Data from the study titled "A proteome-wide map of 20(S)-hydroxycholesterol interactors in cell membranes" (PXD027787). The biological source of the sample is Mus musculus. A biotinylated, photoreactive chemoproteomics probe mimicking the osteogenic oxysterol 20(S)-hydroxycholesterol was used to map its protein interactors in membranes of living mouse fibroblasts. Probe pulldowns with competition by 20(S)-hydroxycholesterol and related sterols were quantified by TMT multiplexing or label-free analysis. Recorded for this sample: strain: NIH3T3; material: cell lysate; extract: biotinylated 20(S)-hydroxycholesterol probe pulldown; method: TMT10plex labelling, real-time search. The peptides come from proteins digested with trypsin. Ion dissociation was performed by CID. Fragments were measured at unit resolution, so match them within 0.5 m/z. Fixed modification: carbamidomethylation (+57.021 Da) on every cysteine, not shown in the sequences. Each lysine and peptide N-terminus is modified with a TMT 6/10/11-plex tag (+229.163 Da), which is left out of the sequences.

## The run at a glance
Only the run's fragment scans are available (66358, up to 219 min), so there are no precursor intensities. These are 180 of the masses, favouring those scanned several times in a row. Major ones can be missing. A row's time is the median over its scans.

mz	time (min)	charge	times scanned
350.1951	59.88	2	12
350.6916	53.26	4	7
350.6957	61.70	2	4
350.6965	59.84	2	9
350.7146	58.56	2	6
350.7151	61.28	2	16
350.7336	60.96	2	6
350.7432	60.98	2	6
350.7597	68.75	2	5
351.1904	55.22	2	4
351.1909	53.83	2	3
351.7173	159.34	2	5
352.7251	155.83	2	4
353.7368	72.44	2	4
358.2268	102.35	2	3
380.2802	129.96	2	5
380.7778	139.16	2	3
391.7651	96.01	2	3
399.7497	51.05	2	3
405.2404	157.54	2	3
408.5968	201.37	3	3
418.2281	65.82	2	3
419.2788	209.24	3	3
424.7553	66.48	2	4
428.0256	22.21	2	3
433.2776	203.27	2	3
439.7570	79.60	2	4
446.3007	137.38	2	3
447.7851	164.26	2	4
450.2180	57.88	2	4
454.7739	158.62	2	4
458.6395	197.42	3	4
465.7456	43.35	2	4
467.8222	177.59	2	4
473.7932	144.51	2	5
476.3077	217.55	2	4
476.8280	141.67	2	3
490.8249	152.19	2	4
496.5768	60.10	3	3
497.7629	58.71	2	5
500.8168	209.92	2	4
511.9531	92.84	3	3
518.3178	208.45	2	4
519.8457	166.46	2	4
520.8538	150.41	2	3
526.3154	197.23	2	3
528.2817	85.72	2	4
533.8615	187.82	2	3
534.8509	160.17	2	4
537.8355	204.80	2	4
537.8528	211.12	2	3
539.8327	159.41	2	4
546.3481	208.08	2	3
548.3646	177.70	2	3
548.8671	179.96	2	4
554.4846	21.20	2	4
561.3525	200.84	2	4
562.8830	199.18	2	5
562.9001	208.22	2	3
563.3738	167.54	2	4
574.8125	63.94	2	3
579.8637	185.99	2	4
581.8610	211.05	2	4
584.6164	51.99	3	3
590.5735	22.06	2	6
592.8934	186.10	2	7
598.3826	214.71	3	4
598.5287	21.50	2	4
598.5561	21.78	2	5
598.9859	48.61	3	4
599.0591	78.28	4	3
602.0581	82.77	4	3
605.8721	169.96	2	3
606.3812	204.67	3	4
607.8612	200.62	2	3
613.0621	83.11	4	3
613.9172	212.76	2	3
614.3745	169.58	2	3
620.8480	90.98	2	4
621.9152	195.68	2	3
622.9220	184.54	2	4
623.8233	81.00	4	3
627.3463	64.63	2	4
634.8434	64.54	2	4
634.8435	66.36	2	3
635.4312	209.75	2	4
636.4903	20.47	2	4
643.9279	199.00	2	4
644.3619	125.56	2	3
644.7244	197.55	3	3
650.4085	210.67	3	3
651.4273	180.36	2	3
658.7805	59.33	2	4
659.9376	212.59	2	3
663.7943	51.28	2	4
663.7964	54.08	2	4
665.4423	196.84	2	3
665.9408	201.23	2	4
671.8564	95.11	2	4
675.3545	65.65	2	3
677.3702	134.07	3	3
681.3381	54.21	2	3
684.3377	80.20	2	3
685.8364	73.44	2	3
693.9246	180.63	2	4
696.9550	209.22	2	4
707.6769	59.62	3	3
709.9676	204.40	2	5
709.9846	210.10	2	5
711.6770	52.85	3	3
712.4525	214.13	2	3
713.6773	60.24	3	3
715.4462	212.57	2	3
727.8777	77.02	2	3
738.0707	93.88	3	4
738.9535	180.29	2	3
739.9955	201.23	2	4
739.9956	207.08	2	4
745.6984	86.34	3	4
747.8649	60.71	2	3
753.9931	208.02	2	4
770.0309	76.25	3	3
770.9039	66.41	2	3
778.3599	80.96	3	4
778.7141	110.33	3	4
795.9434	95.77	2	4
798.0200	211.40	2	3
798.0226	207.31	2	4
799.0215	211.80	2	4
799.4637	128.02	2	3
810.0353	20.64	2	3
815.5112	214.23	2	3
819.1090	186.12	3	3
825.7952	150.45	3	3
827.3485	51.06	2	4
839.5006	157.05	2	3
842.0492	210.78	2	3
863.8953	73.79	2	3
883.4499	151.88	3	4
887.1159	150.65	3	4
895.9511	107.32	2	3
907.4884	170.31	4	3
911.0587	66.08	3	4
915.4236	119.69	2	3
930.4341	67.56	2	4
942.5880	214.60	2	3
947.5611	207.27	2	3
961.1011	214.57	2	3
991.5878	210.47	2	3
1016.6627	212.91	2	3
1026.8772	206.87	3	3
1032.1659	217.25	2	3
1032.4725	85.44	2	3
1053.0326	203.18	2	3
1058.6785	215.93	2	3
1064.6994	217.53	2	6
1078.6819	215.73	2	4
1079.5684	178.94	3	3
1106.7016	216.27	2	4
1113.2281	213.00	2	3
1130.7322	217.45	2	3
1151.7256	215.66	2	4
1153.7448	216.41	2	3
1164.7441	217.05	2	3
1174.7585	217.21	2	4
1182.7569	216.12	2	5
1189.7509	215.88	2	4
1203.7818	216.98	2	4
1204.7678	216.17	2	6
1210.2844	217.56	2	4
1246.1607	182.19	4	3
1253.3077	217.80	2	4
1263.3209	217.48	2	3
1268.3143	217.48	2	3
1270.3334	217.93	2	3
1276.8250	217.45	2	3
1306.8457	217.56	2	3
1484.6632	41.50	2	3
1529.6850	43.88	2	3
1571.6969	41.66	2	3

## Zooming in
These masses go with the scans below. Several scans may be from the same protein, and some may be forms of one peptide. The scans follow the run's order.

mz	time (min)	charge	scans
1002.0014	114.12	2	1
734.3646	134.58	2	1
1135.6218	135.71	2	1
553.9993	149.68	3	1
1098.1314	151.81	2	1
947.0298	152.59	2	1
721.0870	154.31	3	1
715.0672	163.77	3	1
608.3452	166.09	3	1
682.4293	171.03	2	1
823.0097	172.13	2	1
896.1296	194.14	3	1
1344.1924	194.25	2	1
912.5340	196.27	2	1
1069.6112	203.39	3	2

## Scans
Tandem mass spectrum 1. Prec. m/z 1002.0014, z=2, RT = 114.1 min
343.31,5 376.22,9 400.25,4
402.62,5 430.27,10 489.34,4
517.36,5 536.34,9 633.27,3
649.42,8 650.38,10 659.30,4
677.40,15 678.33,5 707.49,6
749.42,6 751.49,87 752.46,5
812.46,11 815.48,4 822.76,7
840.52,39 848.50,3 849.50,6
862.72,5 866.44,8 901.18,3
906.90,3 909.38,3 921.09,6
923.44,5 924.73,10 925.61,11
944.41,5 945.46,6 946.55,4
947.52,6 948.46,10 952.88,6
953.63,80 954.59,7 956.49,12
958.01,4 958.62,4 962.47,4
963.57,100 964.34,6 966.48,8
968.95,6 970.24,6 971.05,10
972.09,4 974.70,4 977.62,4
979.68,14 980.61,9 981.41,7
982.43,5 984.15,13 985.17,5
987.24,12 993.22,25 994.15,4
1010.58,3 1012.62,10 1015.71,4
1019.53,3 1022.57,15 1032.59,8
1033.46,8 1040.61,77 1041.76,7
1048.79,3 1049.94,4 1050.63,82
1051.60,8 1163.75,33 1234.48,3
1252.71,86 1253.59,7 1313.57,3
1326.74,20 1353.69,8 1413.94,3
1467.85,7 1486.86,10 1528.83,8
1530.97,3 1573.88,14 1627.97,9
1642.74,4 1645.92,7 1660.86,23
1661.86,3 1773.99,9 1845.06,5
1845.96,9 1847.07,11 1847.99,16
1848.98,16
Peak assignments: {"b1": 343.31, "y1": 376.22, "b2": 430.27, "a3": 489.34, "b3": 517.36, "y2": 536.34, "a4": 649.42, "y3": 650.38, "b4": 677.40, "b4 M+1": 678.33, "y4": 751.49, "y4 M+1": 752.46, "a5": 812.46, "b5": 840.52, "y5-H2O": 848.50, "y5-NH3": 849.50, "y5": 866.44, "a6": 925.61, "b6": 953.63, "b6 M+1": 954.59, "y6": 963.57, "precursor-H2O^2+": 993.22, "a7": 1012.62, "b7-H2O": 1022.57, "y7-H2O": 1032.59, "b7": 1040.61, "b7 M+1": 1041.76, "y7": 1050.63, "y7 M+1": 1051.60, "y8": 1163.75, "b9": 1252.71, "b9 M+1": 1253.59, "y9": 1326.74, "b10": 1353.69, "b11": 1467.85, "y10": 1486.86, "y11": 1573.88, "b12": 1627.97, "y12-H2O": 1642.74, "y12": 1660.86, "y12 M+1": 1661.86}
Possible sequences:
1. LSSCYLSPDTNCK, 0.99

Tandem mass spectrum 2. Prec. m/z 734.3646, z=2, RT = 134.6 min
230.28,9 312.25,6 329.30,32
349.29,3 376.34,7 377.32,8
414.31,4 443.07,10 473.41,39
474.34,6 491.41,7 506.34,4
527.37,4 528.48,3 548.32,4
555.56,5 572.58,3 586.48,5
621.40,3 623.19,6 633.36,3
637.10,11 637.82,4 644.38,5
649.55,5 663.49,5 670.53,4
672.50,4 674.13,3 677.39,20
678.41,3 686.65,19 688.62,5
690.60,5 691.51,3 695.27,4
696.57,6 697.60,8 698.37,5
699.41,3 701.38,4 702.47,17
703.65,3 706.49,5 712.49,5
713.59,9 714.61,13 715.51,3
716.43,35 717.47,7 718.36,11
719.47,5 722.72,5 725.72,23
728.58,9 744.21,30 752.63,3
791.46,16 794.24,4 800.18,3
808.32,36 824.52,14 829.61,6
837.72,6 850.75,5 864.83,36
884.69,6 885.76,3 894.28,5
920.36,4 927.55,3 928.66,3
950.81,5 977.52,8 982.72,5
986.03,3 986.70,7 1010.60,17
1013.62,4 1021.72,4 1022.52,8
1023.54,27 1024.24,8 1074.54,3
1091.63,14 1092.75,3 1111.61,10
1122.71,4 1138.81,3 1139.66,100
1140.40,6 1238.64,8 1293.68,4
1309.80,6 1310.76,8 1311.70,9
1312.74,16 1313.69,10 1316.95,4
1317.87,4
Peak assignments: {"y3-NH3": 312.25, "y3": 329.30, "a1": 349.29, "b1": 377.32, "b2-H2O": 473.41, "b2": 491.41, "b3": 548.32, "y5": 644.38, "b4": 677.39, "b4 M+1": 678.41, "precursor-H2O^2+": 725.72, "y6": 791.46, "b5": 824.52, "y8": 977.52, "b6": 1010.60, "y9-NH3": 1074.54, "y9": 1091.63, "y9 M+1": 1092.75, "a7": 1111.61, "b7": 1139.66, "b9": 1293.68}
Possible sequences:
1. FNGEFWEPGR, 0.99

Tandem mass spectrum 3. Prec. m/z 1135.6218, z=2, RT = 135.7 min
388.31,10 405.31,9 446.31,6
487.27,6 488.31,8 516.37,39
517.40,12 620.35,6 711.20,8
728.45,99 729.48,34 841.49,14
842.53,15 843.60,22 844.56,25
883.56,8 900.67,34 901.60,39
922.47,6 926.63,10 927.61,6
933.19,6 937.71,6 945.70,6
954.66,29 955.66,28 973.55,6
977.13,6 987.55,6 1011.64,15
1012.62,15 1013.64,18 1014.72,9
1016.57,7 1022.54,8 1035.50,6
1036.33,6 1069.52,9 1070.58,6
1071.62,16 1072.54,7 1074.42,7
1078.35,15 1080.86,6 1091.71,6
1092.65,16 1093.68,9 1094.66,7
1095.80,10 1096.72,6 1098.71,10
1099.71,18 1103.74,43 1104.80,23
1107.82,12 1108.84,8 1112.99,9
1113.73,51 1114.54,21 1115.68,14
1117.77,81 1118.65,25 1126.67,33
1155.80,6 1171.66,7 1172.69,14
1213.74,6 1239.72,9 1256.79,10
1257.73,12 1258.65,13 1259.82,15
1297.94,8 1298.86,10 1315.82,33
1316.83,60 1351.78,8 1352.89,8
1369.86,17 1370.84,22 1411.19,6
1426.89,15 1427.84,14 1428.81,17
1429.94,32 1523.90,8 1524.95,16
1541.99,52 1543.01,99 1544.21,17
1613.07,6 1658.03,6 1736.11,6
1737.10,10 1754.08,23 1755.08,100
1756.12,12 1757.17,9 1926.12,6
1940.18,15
Peak assignments: {"b2": 388.31, "y4": 446.31, "a3": 488.31, "b3": 516.37, "y5": 517.40, "b5": 728.45, "b5 M+1": 729.48, "b6": 841.49, "y9": 843.60, "y10-NH3": 883.56, "y10": 900.67, "a7": 926.63, "b7-NH3": 937.71, "b7": 954.66, "b8": 1011.64, "y11": 1013.64, "y11 M+1": 1014.72, "b9": 1098.71, "b10": 1155.80, "y13": 1171.66, "b11-NH3": 1239.72, "b11": 1256.79, "y14": 1258.65, "y15-H2O": 1297.94, "y15-NH3": 1298.86, "y15": 1315.82, "b12-H2O": 1351.78, "b12-NH3": 1352.89, "b12": 1369.86, "b13": 1426.89, "b13 M+1": 1427.84, "y16": 1428.81, "b14": 1523.90, "y17-NH3": 1524.95, "y17": 1541.99, "y19-NH3": 1737.10, "y19": 1754.08}
Possible sequences:
1. TGQPDLLGSGTLGPGATATLGR with an M+1 precursor, 0.99

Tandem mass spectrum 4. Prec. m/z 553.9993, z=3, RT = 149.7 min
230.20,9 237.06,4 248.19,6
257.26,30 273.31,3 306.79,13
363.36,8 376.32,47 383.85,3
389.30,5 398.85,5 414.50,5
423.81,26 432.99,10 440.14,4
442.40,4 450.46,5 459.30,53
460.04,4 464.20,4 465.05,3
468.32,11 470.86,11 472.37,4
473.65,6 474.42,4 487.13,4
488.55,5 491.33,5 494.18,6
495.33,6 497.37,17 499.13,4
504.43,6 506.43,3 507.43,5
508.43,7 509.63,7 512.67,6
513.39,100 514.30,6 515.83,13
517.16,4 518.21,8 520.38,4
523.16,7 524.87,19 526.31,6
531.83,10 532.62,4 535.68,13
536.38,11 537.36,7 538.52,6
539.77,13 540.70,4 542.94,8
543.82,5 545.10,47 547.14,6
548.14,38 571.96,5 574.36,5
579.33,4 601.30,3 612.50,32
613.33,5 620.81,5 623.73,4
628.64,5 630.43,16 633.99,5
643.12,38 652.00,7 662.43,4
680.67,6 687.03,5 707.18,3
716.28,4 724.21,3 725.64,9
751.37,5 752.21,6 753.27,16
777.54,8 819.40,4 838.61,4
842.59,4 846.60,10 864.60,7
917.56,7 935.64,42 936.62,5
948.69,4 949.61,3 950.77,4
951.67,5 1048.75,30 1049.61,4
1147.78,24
Peak assignments: {"y2^2+": 257.26, "a1": 273.31, "y3^2+": 306.79, "y1": 376.32, "y5^2+": 398.85, "b6-H2O^2+": 423.81, "b6^2+": 432.99, "y6^2+": 442.40, "b7-H2O^2+": 459.30, "b7^2+": 468.32, "y2": 513.39, "y2 M+1": 514.30, "y7^2+ or b8-H2O^2+": 515.83, "b8^2+": 524.87, "precursor-H2O^3+": 548.14, "y3": 612.50, "y3 M+1": 613.33, "b4": 630.43, "b10^2+": 643.12, "y4": 725.64, "b5": 777.54, "b6-H2O": 846.60, "b6": 864.60, "b7": 935.64, "b7 M+1": 936.62, "b8": 1048.75, "b8 M+1": 1049.61, "b9": 1147.78}
Possible sequences:
1. ALSEFSALVHK, 0.99

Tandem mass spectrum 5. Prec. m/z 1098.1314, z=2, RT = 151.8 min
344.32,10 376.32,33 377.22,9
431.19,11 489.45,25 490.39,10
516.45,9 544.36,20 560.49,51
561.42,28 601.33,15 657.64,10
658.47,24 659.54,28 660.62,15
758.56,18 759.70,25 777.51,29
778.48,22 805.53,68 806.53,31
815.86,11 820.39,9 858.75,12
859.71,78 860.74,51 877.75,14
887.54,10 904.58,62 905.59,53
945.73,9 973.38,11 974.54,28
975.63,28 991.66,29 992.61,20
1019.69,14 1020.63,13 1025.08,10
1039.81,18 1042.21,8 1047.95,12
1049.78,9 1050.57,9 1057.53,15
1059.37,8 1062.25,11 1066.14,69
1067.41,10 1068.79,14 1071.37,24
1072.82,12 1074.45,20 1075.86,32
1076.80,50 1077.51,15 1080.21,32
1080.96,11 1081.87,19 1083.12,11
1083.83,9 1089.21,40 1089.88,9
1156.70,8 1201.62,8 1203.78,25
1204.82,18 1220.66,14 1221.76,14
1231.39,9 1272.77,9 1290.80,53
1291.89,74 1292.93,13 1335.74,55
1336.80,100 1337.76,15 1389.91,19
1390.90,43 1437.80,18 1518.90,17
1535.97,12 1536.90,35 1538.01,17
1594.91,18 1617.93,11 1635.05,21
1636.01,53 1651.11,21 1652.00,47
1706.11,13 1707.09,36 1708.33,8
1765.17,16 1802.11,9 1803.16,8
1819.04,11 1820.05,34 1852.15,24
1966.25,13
Peak assignments: {"b1": 344.32, "y1": 376.32, "y1 M+1": 377.22, "b2": 431.19, "y2": 489.45, "y2 M+1": 490.39, "a3": 516.45, "b3": 544.36, "y3": 560.49, "b4": 601.33, "b5": 658.47, "y4": 659.54, "y4 M+1": 660.62, "y5": 758.56, "a6": 777.51, "b6": 805.53, "b6 M+1": 806.53, "y6": 859.71, "y6 M+1": 860.74, "b7-NH3": 887.54, "b7": 904.58, "b8-NH3 or y7": 974.54, "b8": 991.66, "b8 M+1": 992.61, "y9": 1203.78, "y9 M+1": 1204.82, "b10": 1220.66, "y10-H2O": 1272.77, "y10": 1290.80, "b11": 1335.74, "y11": 1389.91, "y12-H2O or b13-NH3": 1518.90, "b13": 1535.97, "y12": 1536.90, "y12 M+1": 1538.01, "b14-NH3": 1617.93, "b14": 1635.05, "y14": 1651.11, "b16-NH3": 1802.11, "b16-NH3 M+1": 1803.16, "b16": 1819.04}
Possible sequences:
1. NSLGGFVSTQDTVVALK with an M+1 precursor, 0.98

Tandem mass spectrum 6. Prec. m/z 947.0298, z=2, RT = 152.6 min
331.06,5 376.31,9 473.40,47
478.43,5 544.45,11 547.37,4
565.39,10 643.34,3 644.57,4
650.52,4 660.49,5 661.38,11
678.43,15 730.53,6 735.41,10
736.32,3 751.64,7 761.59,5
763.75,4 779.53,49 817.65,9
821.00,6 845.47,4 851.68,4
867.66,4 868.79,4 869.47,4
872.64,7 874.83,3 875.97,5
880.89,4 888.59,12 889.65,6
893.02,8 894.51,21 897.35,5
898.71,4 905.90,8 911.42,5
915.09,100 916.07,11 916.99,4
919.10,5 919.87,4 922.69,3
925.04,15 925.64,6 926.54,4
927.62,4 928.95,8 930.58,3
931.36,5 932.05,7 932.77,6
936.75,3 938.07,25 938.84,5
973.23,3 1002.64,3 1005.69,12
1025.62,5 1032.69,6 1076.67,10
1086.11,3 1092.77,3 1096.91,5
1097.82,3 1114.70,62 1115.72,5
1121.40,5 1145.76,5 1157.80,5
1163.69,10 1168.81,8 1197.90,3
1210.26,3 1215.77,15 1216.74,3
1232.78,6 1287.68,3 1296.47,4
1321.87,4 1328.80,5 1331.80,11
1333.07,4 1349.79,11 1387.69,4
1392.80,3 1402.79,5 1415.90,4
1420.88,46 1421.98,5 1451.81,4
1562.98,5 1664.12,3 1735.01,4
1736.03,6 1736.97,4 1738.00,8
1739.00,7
Peak assignments: {"y1": 376.31, "y2": 473.40, "b2": 478.43, "y3": 544.45, "b3-H2O": 547.37, "b3": 565.39, "a4": 650.52, "b4-H2O": 660.49, "b4": 678.43, "y4": 730.53, "b5-H2O": 761.59, "b5": 779.53, "y5": 817.65, "y6": 888.59, "y6 M+1": 889.65, "precursor-H2O^2+": 938.07, "b7": 1005.69, "b8": 1076.67, "y8": 1114.70, "y8 M+1": 1115.72, "b9-H2O": 1145.76, "b9": 1163.69, "y9": 1215.77, "y9 M+1": 1216.74, "y10": 1328.80, "b10-H2O": 1331.80, "b10": 1349.79, "a11": 1392.80, "b11-H2O": 1402.79, "y11": 1415.90, "b11": 1420.88, "b11 M+1": 1421.98, "y12": 1562.98}
Possible sequences:
1. TFSLTPEASWAPK, 0.99

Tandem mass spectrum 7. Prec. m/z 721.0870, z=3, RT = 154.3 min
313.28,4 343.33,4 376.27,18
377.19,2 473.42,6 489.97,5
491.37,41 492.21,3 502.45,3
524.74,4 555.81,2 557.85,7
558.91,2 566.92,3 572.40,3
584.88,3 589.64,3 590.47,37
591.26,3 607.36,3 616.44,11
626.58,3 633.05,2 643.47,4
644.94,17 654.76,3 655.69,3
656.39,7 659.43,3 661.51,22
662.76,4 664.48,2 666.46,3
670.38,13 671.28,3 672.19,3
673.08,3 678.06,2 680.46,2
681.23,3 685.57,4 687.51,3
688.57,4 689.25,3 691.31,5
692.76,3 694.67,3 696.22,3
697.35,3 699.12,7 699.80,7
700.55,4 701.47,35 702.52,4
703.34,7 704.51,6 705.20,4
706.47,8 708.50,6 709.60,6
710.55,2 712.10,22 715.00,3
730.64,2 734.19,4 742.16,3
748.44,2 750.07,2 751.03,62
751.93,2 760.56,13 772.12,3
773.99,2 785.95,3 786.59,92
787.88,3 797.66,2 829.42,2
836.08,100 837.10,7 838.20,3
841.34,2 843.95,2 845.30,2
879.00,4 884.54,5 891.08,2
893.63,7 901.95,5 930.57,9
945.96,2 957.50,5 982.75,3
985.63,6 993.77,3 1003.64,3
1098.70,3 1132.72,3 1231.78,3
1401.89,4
Peak assignments: {"b1": 343.33, "y1": 376.27, "y1 M+1": 377.19, "y2": 491.37, "y2 M+1": 492.21, "y3": 590.47, "b10^2+": 616.44, "y4-H2O": 643.47, "b11^2+": 644.94, "y4": 661.51, "b12^2+": 701.47, "b13^2+": 751.03, "y5": 760.56, "b14^2+": 786.59, "b15^2+": 836.08, "y7": 930.57, "b9": 1132.72, "b10": 1231.78, "b12": 1401.89}
Possible sequences:
1. ISATQSDSLVGIVAVDK, 0.99

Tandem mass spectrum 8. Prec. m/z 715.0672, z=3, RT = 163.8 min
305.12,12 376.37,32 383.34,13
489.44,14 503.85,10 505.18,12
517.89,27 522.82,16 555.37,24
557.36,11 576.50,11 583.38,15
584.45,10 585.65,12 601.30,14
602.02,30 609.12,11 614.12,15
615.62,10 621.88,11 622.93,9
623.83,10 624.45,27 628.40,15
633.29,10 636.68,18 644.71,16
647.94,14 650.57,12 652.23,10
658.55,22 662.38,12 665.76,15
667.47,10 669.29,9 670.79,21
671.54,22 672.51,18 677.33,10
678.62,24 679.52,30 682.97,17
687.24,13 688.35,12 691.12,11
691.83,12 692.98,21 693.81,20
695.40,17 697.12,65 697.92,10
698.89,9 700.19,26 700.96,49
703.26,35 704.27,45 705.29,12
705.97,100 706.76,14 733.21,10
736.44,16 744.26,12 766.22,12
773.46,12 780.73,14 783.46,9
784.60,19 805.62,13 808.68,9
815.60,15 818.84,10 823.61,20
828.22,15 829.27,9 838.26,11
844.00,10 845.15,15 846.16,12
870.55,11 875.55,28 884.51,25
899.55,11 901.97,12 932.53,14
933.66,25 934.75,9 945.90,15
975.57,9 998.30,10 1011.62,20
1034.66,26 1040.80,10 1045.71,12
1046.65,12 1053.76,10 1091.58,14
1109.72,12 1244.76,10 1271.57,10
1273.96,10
Peak assignments: {"y1": 376.37, "y2": 489.44, "b7^2+": 517.89, "y7^2+": 555.37, "y3": 576.50, "b10^2+": 704.27, "y4": 736.44, "b11^2+": 784.60, "b5": 805.62, "b12^2+": 828.22, "y5": 899.55, "b6": 933.66, "b6 M+1": 934.75, "b7": 1034.66, "y7": 1109.72, "b9": 1244.76}
Possible sequences:
1. FEVTVQTPLYCSLK, 0.90

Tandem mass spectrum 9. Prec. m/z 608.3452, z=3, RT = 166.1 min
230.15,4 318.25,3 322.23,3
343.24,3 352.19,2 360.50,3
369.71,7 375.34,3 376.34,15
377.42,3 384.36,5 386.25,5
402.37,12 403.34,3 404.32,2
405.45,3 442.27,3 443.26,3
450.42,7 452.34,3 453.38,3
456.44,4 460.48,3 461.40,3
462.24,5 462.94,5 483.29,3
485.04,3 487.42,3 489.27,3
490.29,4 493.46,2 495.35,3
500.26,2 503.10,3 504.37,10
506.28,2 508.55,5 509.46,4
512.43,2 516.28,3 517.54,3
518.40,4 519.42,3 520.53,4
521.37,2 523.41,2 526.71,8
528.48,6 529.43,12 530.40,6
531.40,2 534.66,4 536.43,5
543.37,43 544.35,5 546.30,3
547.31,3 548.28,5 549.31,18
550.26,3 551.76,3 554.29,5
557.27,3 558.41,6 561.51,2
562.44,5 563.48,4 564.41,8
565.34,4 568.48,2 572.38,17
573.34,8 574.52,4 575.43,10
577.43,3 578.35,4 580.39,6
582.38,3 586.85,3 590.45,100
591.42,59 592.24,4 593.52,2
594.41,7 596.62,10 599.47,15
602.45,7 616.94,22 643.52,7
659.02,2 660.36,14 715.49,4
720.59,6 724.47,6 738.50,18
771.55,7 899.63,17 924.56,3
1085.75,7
Peak assignments: {"y1": 376.34, "y1 M+1": 377.42, "y2": 504.37, "b7^2+": 543.37, "y7^2+": 590.45, "b8^2+": 616.94, "b4": 643.52, "b9^2+": 660.36, "y4": 738.50, "b5": 771.55, "b6": 899.63, "y5": 924.56, "b7": 1085.75}
Possible sequences:
1. SNVIQQWFSQK, 0.99

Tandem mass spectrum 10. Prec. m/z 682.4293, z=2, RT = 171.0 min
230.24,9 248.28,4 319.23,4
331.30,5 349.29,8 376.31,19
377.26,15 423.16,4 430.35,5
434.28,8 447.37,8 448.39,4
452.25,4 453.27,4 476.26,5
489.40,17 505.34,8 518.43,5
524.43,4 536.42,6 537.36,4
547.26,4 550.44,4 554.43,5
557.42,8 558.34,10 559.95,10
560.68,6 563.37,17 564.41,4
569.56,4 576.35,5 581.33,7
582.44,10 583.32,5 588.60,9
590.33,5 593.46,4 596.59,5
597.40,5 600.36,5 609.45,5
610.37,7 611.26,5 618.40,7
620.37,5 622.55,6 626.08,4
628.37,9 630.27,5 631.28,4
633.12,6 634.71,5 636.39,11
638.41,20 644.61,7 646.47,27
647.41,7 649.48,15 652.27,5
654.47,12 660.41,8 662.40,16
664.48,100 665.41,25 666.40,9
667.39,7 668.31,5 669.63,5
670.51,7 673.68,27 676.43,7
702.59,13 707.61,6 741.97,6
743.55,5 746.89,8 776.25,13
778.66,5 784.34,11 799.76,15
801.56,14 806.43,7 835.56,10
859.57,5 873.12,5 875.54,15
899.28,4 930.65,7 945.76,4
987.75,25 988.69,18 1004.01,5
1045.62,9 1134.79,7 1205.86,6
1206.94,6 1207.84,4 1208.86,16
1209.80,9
Peak assignments: {"a1": 349.29, "y1": 376.31, "b1": 377.26, "y2": 489.40, "b2": 563.37, "b2 M+1": 564.41, "y3": 588.60, "b3": 662.40, "precursor-H2O^2+": 673.68, "y4": 702.59, "y5": 801.56, "b5": 875.54, "y6": 987.75}
Possible sequences:
1. FWVNVIK, 0.98

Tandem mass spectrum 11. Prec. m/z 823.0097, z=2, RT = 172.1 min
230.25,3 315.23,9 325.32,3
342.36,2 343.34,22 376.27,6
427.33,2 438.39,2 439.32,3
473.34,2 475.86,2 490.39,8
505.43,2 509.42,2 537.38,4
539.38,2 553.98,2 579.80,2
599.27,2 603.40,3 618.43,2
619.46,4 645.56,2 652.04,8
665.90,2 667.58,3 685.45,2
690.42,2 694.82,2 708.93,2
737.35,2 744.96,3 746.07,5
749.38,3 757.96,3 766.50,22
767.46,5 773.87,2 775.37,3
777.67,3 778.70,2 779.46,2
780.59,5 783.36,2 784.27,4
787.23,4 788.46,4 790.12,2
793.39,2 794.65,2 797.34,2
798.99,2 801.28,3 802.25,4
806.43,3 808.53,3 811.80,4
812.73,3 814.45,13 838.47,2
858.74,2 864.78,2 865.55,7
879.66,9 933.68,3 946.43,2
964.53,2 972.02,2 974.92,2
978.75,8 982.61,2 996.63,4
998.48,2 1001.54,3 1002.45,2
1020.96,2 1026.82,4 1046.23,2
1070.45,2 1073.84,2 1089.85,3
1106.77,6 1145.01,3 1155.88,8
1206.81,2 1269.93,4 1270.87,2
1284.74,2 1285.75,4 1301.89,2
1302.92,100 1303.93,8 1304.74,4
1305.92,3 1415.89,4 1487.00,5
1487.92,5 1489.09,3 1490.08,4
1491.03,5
Peak assignments: {"a1": 315.23, "b1": 343.34, "y1": 376.27, "y2": 490.39, "y8^2+": 603.40, "y3": 619.46, "y9^2+": 652.04, "b4": 667.58, "y4": 766.50, "y4 M+1": 767.46, "b5": 780.59, "y5": 865.55, "b6": 879.66, "y6": 978.75, "b7": 1026.82, "y7": 1106.77, "b8": 1155.88, "b9": 1269.93, "b9 M+1": 1270.87, "y9-NH3": 1285.75, "y9": 1302.92, "y9 M+1": 1303.93}
Possible sequences:
1. IPVQLVFENK, 0.99

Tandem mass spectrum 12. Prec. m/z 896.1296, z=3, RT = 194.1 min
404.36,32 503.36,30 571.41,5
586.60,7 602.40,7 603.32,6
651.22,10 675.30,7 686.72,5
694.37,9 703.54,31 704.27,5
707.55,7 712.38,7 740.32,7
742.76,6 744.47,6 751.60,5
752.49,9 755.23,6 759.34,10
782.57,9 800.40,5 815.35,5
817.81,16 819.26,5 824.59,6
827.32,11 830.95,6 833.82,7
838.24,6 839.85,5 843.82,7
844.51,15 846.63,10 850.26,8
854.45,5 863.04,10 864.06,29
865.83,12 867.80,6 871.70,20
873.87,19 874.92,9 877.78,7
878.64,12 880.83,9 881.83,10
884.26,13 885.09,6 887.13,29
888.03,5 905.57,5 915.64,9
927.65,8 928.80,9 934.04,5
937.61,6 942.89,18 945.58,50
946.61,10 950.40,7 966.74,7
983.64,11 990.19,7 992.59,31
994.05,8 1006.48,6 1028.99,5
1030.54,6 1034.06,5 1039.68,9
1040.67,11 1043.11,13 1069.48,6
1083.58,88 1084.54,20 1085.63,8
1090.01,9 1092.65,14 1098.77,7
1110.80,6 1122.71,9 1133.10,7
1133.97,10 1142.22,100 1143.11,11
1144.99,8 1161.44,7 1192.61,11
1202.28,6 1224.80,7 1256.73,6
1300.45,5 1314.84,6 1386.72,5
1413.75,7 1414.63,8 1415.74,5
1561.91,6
Peak assignments: {"y3 or a2": 404.36, "y4": 503.36, "y5": 602.40, "y12^2+": 694.37, "y6": 703.54, "b11^2+": 707.55, "b6": 844.51, "y15^2+": 871.70, "y8": 915.64, "b7-H2O": 927.65, "b15-H2O^2+": 934.04, "b15^2+": 942.89, "b7": 945.58, "b7 M+1": 946.61, "b16-H2O^2+": 983.64, "b16^2+": 992.59, "b18-H2O^2+": 1083.58, "b18^2+": 1092.65, "b19^2+": 1142.22, "b20^2+": 1192.61, "b11": 1413.75}
Possible sequences:
1. SDGNQLTPEEIENDLVTVVTQR, 0.99

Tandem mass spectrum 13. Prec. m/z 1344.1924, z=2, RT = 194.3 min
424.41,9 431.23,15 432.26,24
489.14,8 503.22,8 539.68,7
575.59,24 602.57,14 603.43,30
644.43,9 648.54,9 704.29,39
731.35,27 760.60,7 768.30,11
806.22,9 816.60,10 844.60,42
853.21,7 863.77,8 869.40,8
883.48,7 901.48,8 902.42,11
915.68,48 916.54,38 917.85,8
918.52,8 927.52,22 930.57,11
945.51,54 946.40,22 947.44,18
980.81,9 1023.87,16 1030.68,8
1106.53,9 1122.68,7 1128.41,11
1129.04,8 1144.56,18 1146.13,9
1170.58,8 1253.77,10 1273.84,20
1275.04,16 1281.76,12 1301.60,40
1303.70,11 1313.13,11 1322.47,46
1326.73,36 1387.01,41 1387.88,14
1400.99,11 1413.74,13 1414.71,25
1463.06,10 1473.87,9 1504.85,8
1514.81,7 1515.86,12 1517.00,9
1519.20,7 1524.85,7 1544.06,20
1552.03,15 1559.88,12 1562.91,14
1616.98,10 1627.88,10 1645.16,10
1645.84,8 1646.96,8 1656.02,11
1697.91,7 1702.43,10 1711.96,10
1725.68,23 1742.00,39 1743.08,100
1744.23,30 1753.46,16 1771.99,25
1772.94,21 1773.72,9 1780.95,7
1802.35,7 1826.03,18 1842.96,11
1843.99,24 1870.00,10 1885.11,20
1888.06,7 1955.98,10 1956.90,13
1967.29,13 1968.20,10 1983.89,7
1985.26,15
Peak assignments: {"b2": 432.26, "b3": 489.14, "y4": 503.22, "y5": 602.57, "b4": 603.43, "b5": 731.35, "a6": 816.60, "b6": 844.60, "y8": 915.68, "b7-H2O": 927.52, "b7": 945.51, "b7 M+1": 946.40, "y9": 1030.68, "y20^2+": 1128.41, "y10": 1144.56, "y11": 1273.84, "y11 M+1": 1275.04, "y12": 1387.01, "y12 M+1": 1387.88, "b11": 1413.74, "a12": 1514.81, "y13": 1515.86, "y13 M+1": 1517.00, "b12-H2O": 1524.85, "y14-NH3": 1627.88, "y14": 1645.16, "y15": 1742.00, "b14": 1771.99, "b14 M+1": 1772.94, "y16-NH3": 1826.03, "y16": 1842.96, "b15": 1885.11, "y17": 1955.98, "y17 M+1": 1956.90, "b16": 1983.89}
Possible sequences:
1. SDGNQLTPEEIENDLVTVVTQR with an M+1 precursor, 0.99

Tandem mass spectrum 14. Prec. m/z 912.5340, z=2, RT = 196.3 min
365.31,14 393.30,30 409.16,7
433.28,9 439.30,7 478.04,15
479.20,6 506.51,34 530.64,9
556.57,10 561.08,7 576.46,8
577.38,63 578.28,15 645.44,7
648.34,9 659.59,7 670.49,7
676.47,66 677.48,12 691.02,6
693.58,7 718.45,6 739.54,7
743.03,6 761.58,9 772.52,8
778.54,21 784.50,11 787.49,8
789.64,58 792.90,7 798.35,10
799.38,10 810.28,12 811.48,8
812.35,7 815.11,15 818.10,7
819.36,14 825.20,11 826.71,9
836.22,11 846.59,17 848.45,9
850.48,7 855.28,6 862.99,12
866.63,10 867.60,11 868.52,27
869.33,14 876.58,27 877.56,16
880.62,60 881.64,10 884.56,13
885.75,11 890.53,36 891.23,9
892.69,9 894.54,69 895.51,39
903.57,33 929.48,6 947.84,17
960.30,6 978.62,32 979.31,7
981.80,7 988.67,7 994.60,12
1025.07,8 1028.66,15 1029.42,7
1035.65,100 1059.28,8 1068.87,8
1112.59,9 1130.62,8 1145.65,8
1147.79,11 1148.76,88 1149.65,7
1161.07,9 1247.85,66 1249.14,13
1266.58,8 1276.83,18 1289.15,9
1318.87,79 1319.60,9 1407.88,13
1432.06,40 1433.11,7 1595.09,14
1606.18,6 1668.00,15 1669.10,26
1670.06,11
Peak assignments: {"a1": 365.31, "b1": 393.30, "y8^2+": 439.30, "b2": 506.51, "b3": 577.38, "b3 M+1": 578.28, "b4": 676.47, "y6": 677.48, "a5": 761.58, "y7": 778.54, "b5": 789.64, "b6": 846.59, "y8": 877.56, "precursor-H2O^2+": 903.57, "y9": 978.62, "b8-H2O": 1028.66, "y10": 1035.65, "b9": 1147.79, "y11": 1148.76, "y11 M+1": 1149.65, "y12": 1247.85, "b10-H2O": 1276.83, "y13": 1318.87, "b11": 1407.88, "y14": 1432.06, "y14 M+1": 1433.11}
Possible sequences:
1. YLAVLGTVTFLAGNR, 0.99

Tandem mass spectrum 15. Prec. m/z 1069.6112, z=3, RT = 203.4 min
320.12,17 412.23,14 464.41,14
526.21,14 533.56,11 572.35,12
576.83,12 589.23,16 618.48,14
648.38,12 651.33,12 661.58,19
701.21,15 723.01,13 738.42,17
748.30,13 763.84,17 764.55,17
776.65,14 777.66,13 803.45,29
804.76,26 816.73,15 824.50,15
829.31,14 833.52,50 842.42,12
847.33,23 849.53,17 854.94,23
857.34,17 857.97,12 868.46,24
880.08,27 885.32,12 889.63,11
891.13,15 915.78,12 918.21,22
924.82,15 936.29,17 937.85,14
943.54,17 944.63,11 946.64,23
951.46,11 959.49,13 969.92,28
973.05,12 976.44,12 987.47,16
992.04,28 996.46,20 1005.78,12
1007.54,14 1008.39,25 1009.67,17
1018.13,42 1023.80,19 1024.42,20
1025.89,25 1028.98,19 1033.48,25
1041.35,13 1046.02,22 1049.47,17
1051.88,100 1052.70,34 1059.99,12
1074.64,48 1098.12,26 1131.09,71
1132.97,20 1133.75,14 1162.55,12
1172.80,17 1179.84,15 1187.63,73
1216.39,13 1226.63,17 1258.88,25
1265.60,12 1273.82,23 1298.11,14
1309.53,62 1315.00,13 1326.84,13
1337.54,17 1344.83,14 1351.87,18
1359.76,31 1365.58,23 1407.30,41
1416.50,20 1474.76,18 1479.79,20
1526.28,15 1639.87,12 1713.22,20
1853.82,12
Peak assignments: {"y3-H2O": 572.35, "y4": 661.58, "y5": 776.65, "b11^2+ or b3": 829.31, "y6": 833.52, "y13^2+": 857.34, "b12^2+": 880.08, "y7": 946.64, "b4": 976.44, "b14^2+": 1018.13, "b15^2+": 1074.64, "b16^2+": 1131.09, "y9": 1172.80, "b17^2+": 1187.63, "b18^2+": 1216.39, "b19^2+": 1273.82, "b20^2+": 1309.53, "b21^2+": 1359.76, "b22-H2O^2+": 1407.30, "b22^2+": 1416.50}
Possible sequences:
1. KIEFDSASGTYTLYLIIGDATLK, 0.99

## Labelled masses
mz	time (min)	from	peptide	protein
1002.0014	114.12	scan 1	LSSCYLSPDTNCK	Cd109
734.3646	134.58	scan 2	FNGEFWEPGR	Cd109
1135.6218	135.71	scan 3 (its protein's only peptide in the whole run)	TGQPDLLGSGTLGPGATATLGR with an M+1 precursor	Eva1b (rests on one peptide)
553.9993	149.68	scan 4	ALSEFSALVHK	Cd109
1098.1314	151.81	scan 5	NSLGGFVSTQDTVVALK with an M+1 precursor	Cd109
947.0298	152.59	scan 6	TFSLTPEASWAPK	Cd109
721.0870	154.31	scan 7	ISATQSDSLVGIVAVDK	Cd109
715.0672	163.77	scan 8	FEVTVQTPLYCSLK	Cd109
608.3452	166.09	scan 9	SNVIQQWFSQK	Cd109
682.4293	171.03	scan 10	FWVNVIK	Plxna1 (or a close relative)
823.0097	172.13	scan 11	IPVQLVFENK	Cd109
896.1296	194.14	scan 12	SDGNQLTPEEIENDLVTVVTQR	Cd109
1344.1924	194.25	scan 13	SDGNQLTPEEIENDLVTVVTQR with an M+1 precursor	Cd109
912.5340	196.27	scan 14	YLAVLGTVTFLAGNR	Rpn2
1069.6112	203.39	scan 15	KIEFDSASGTYTLYLIIGDATLK	Rpn2

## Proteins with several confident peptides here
- Scans 1, 2, 4, 5, 6, 7, 8, 9, 11, 12 and 13: 10 peptides of CD109 antigen (Cd109, Q8R422). These scans cover residues 172-182, 228-241, 380-401, 518-530, 551-560, 580-596, 1025-1034, 1174-1201 and 1401-1413 of its 1442 residues.
- Scans 14 and 15: 2 peptides of Dolichyl-diphosphooligosaccharide--protein glycosyltransferase subunit 2 (Rpn2, Q9DBG6). These scans cover residues 469-491 and 605-619 of its 631 residues.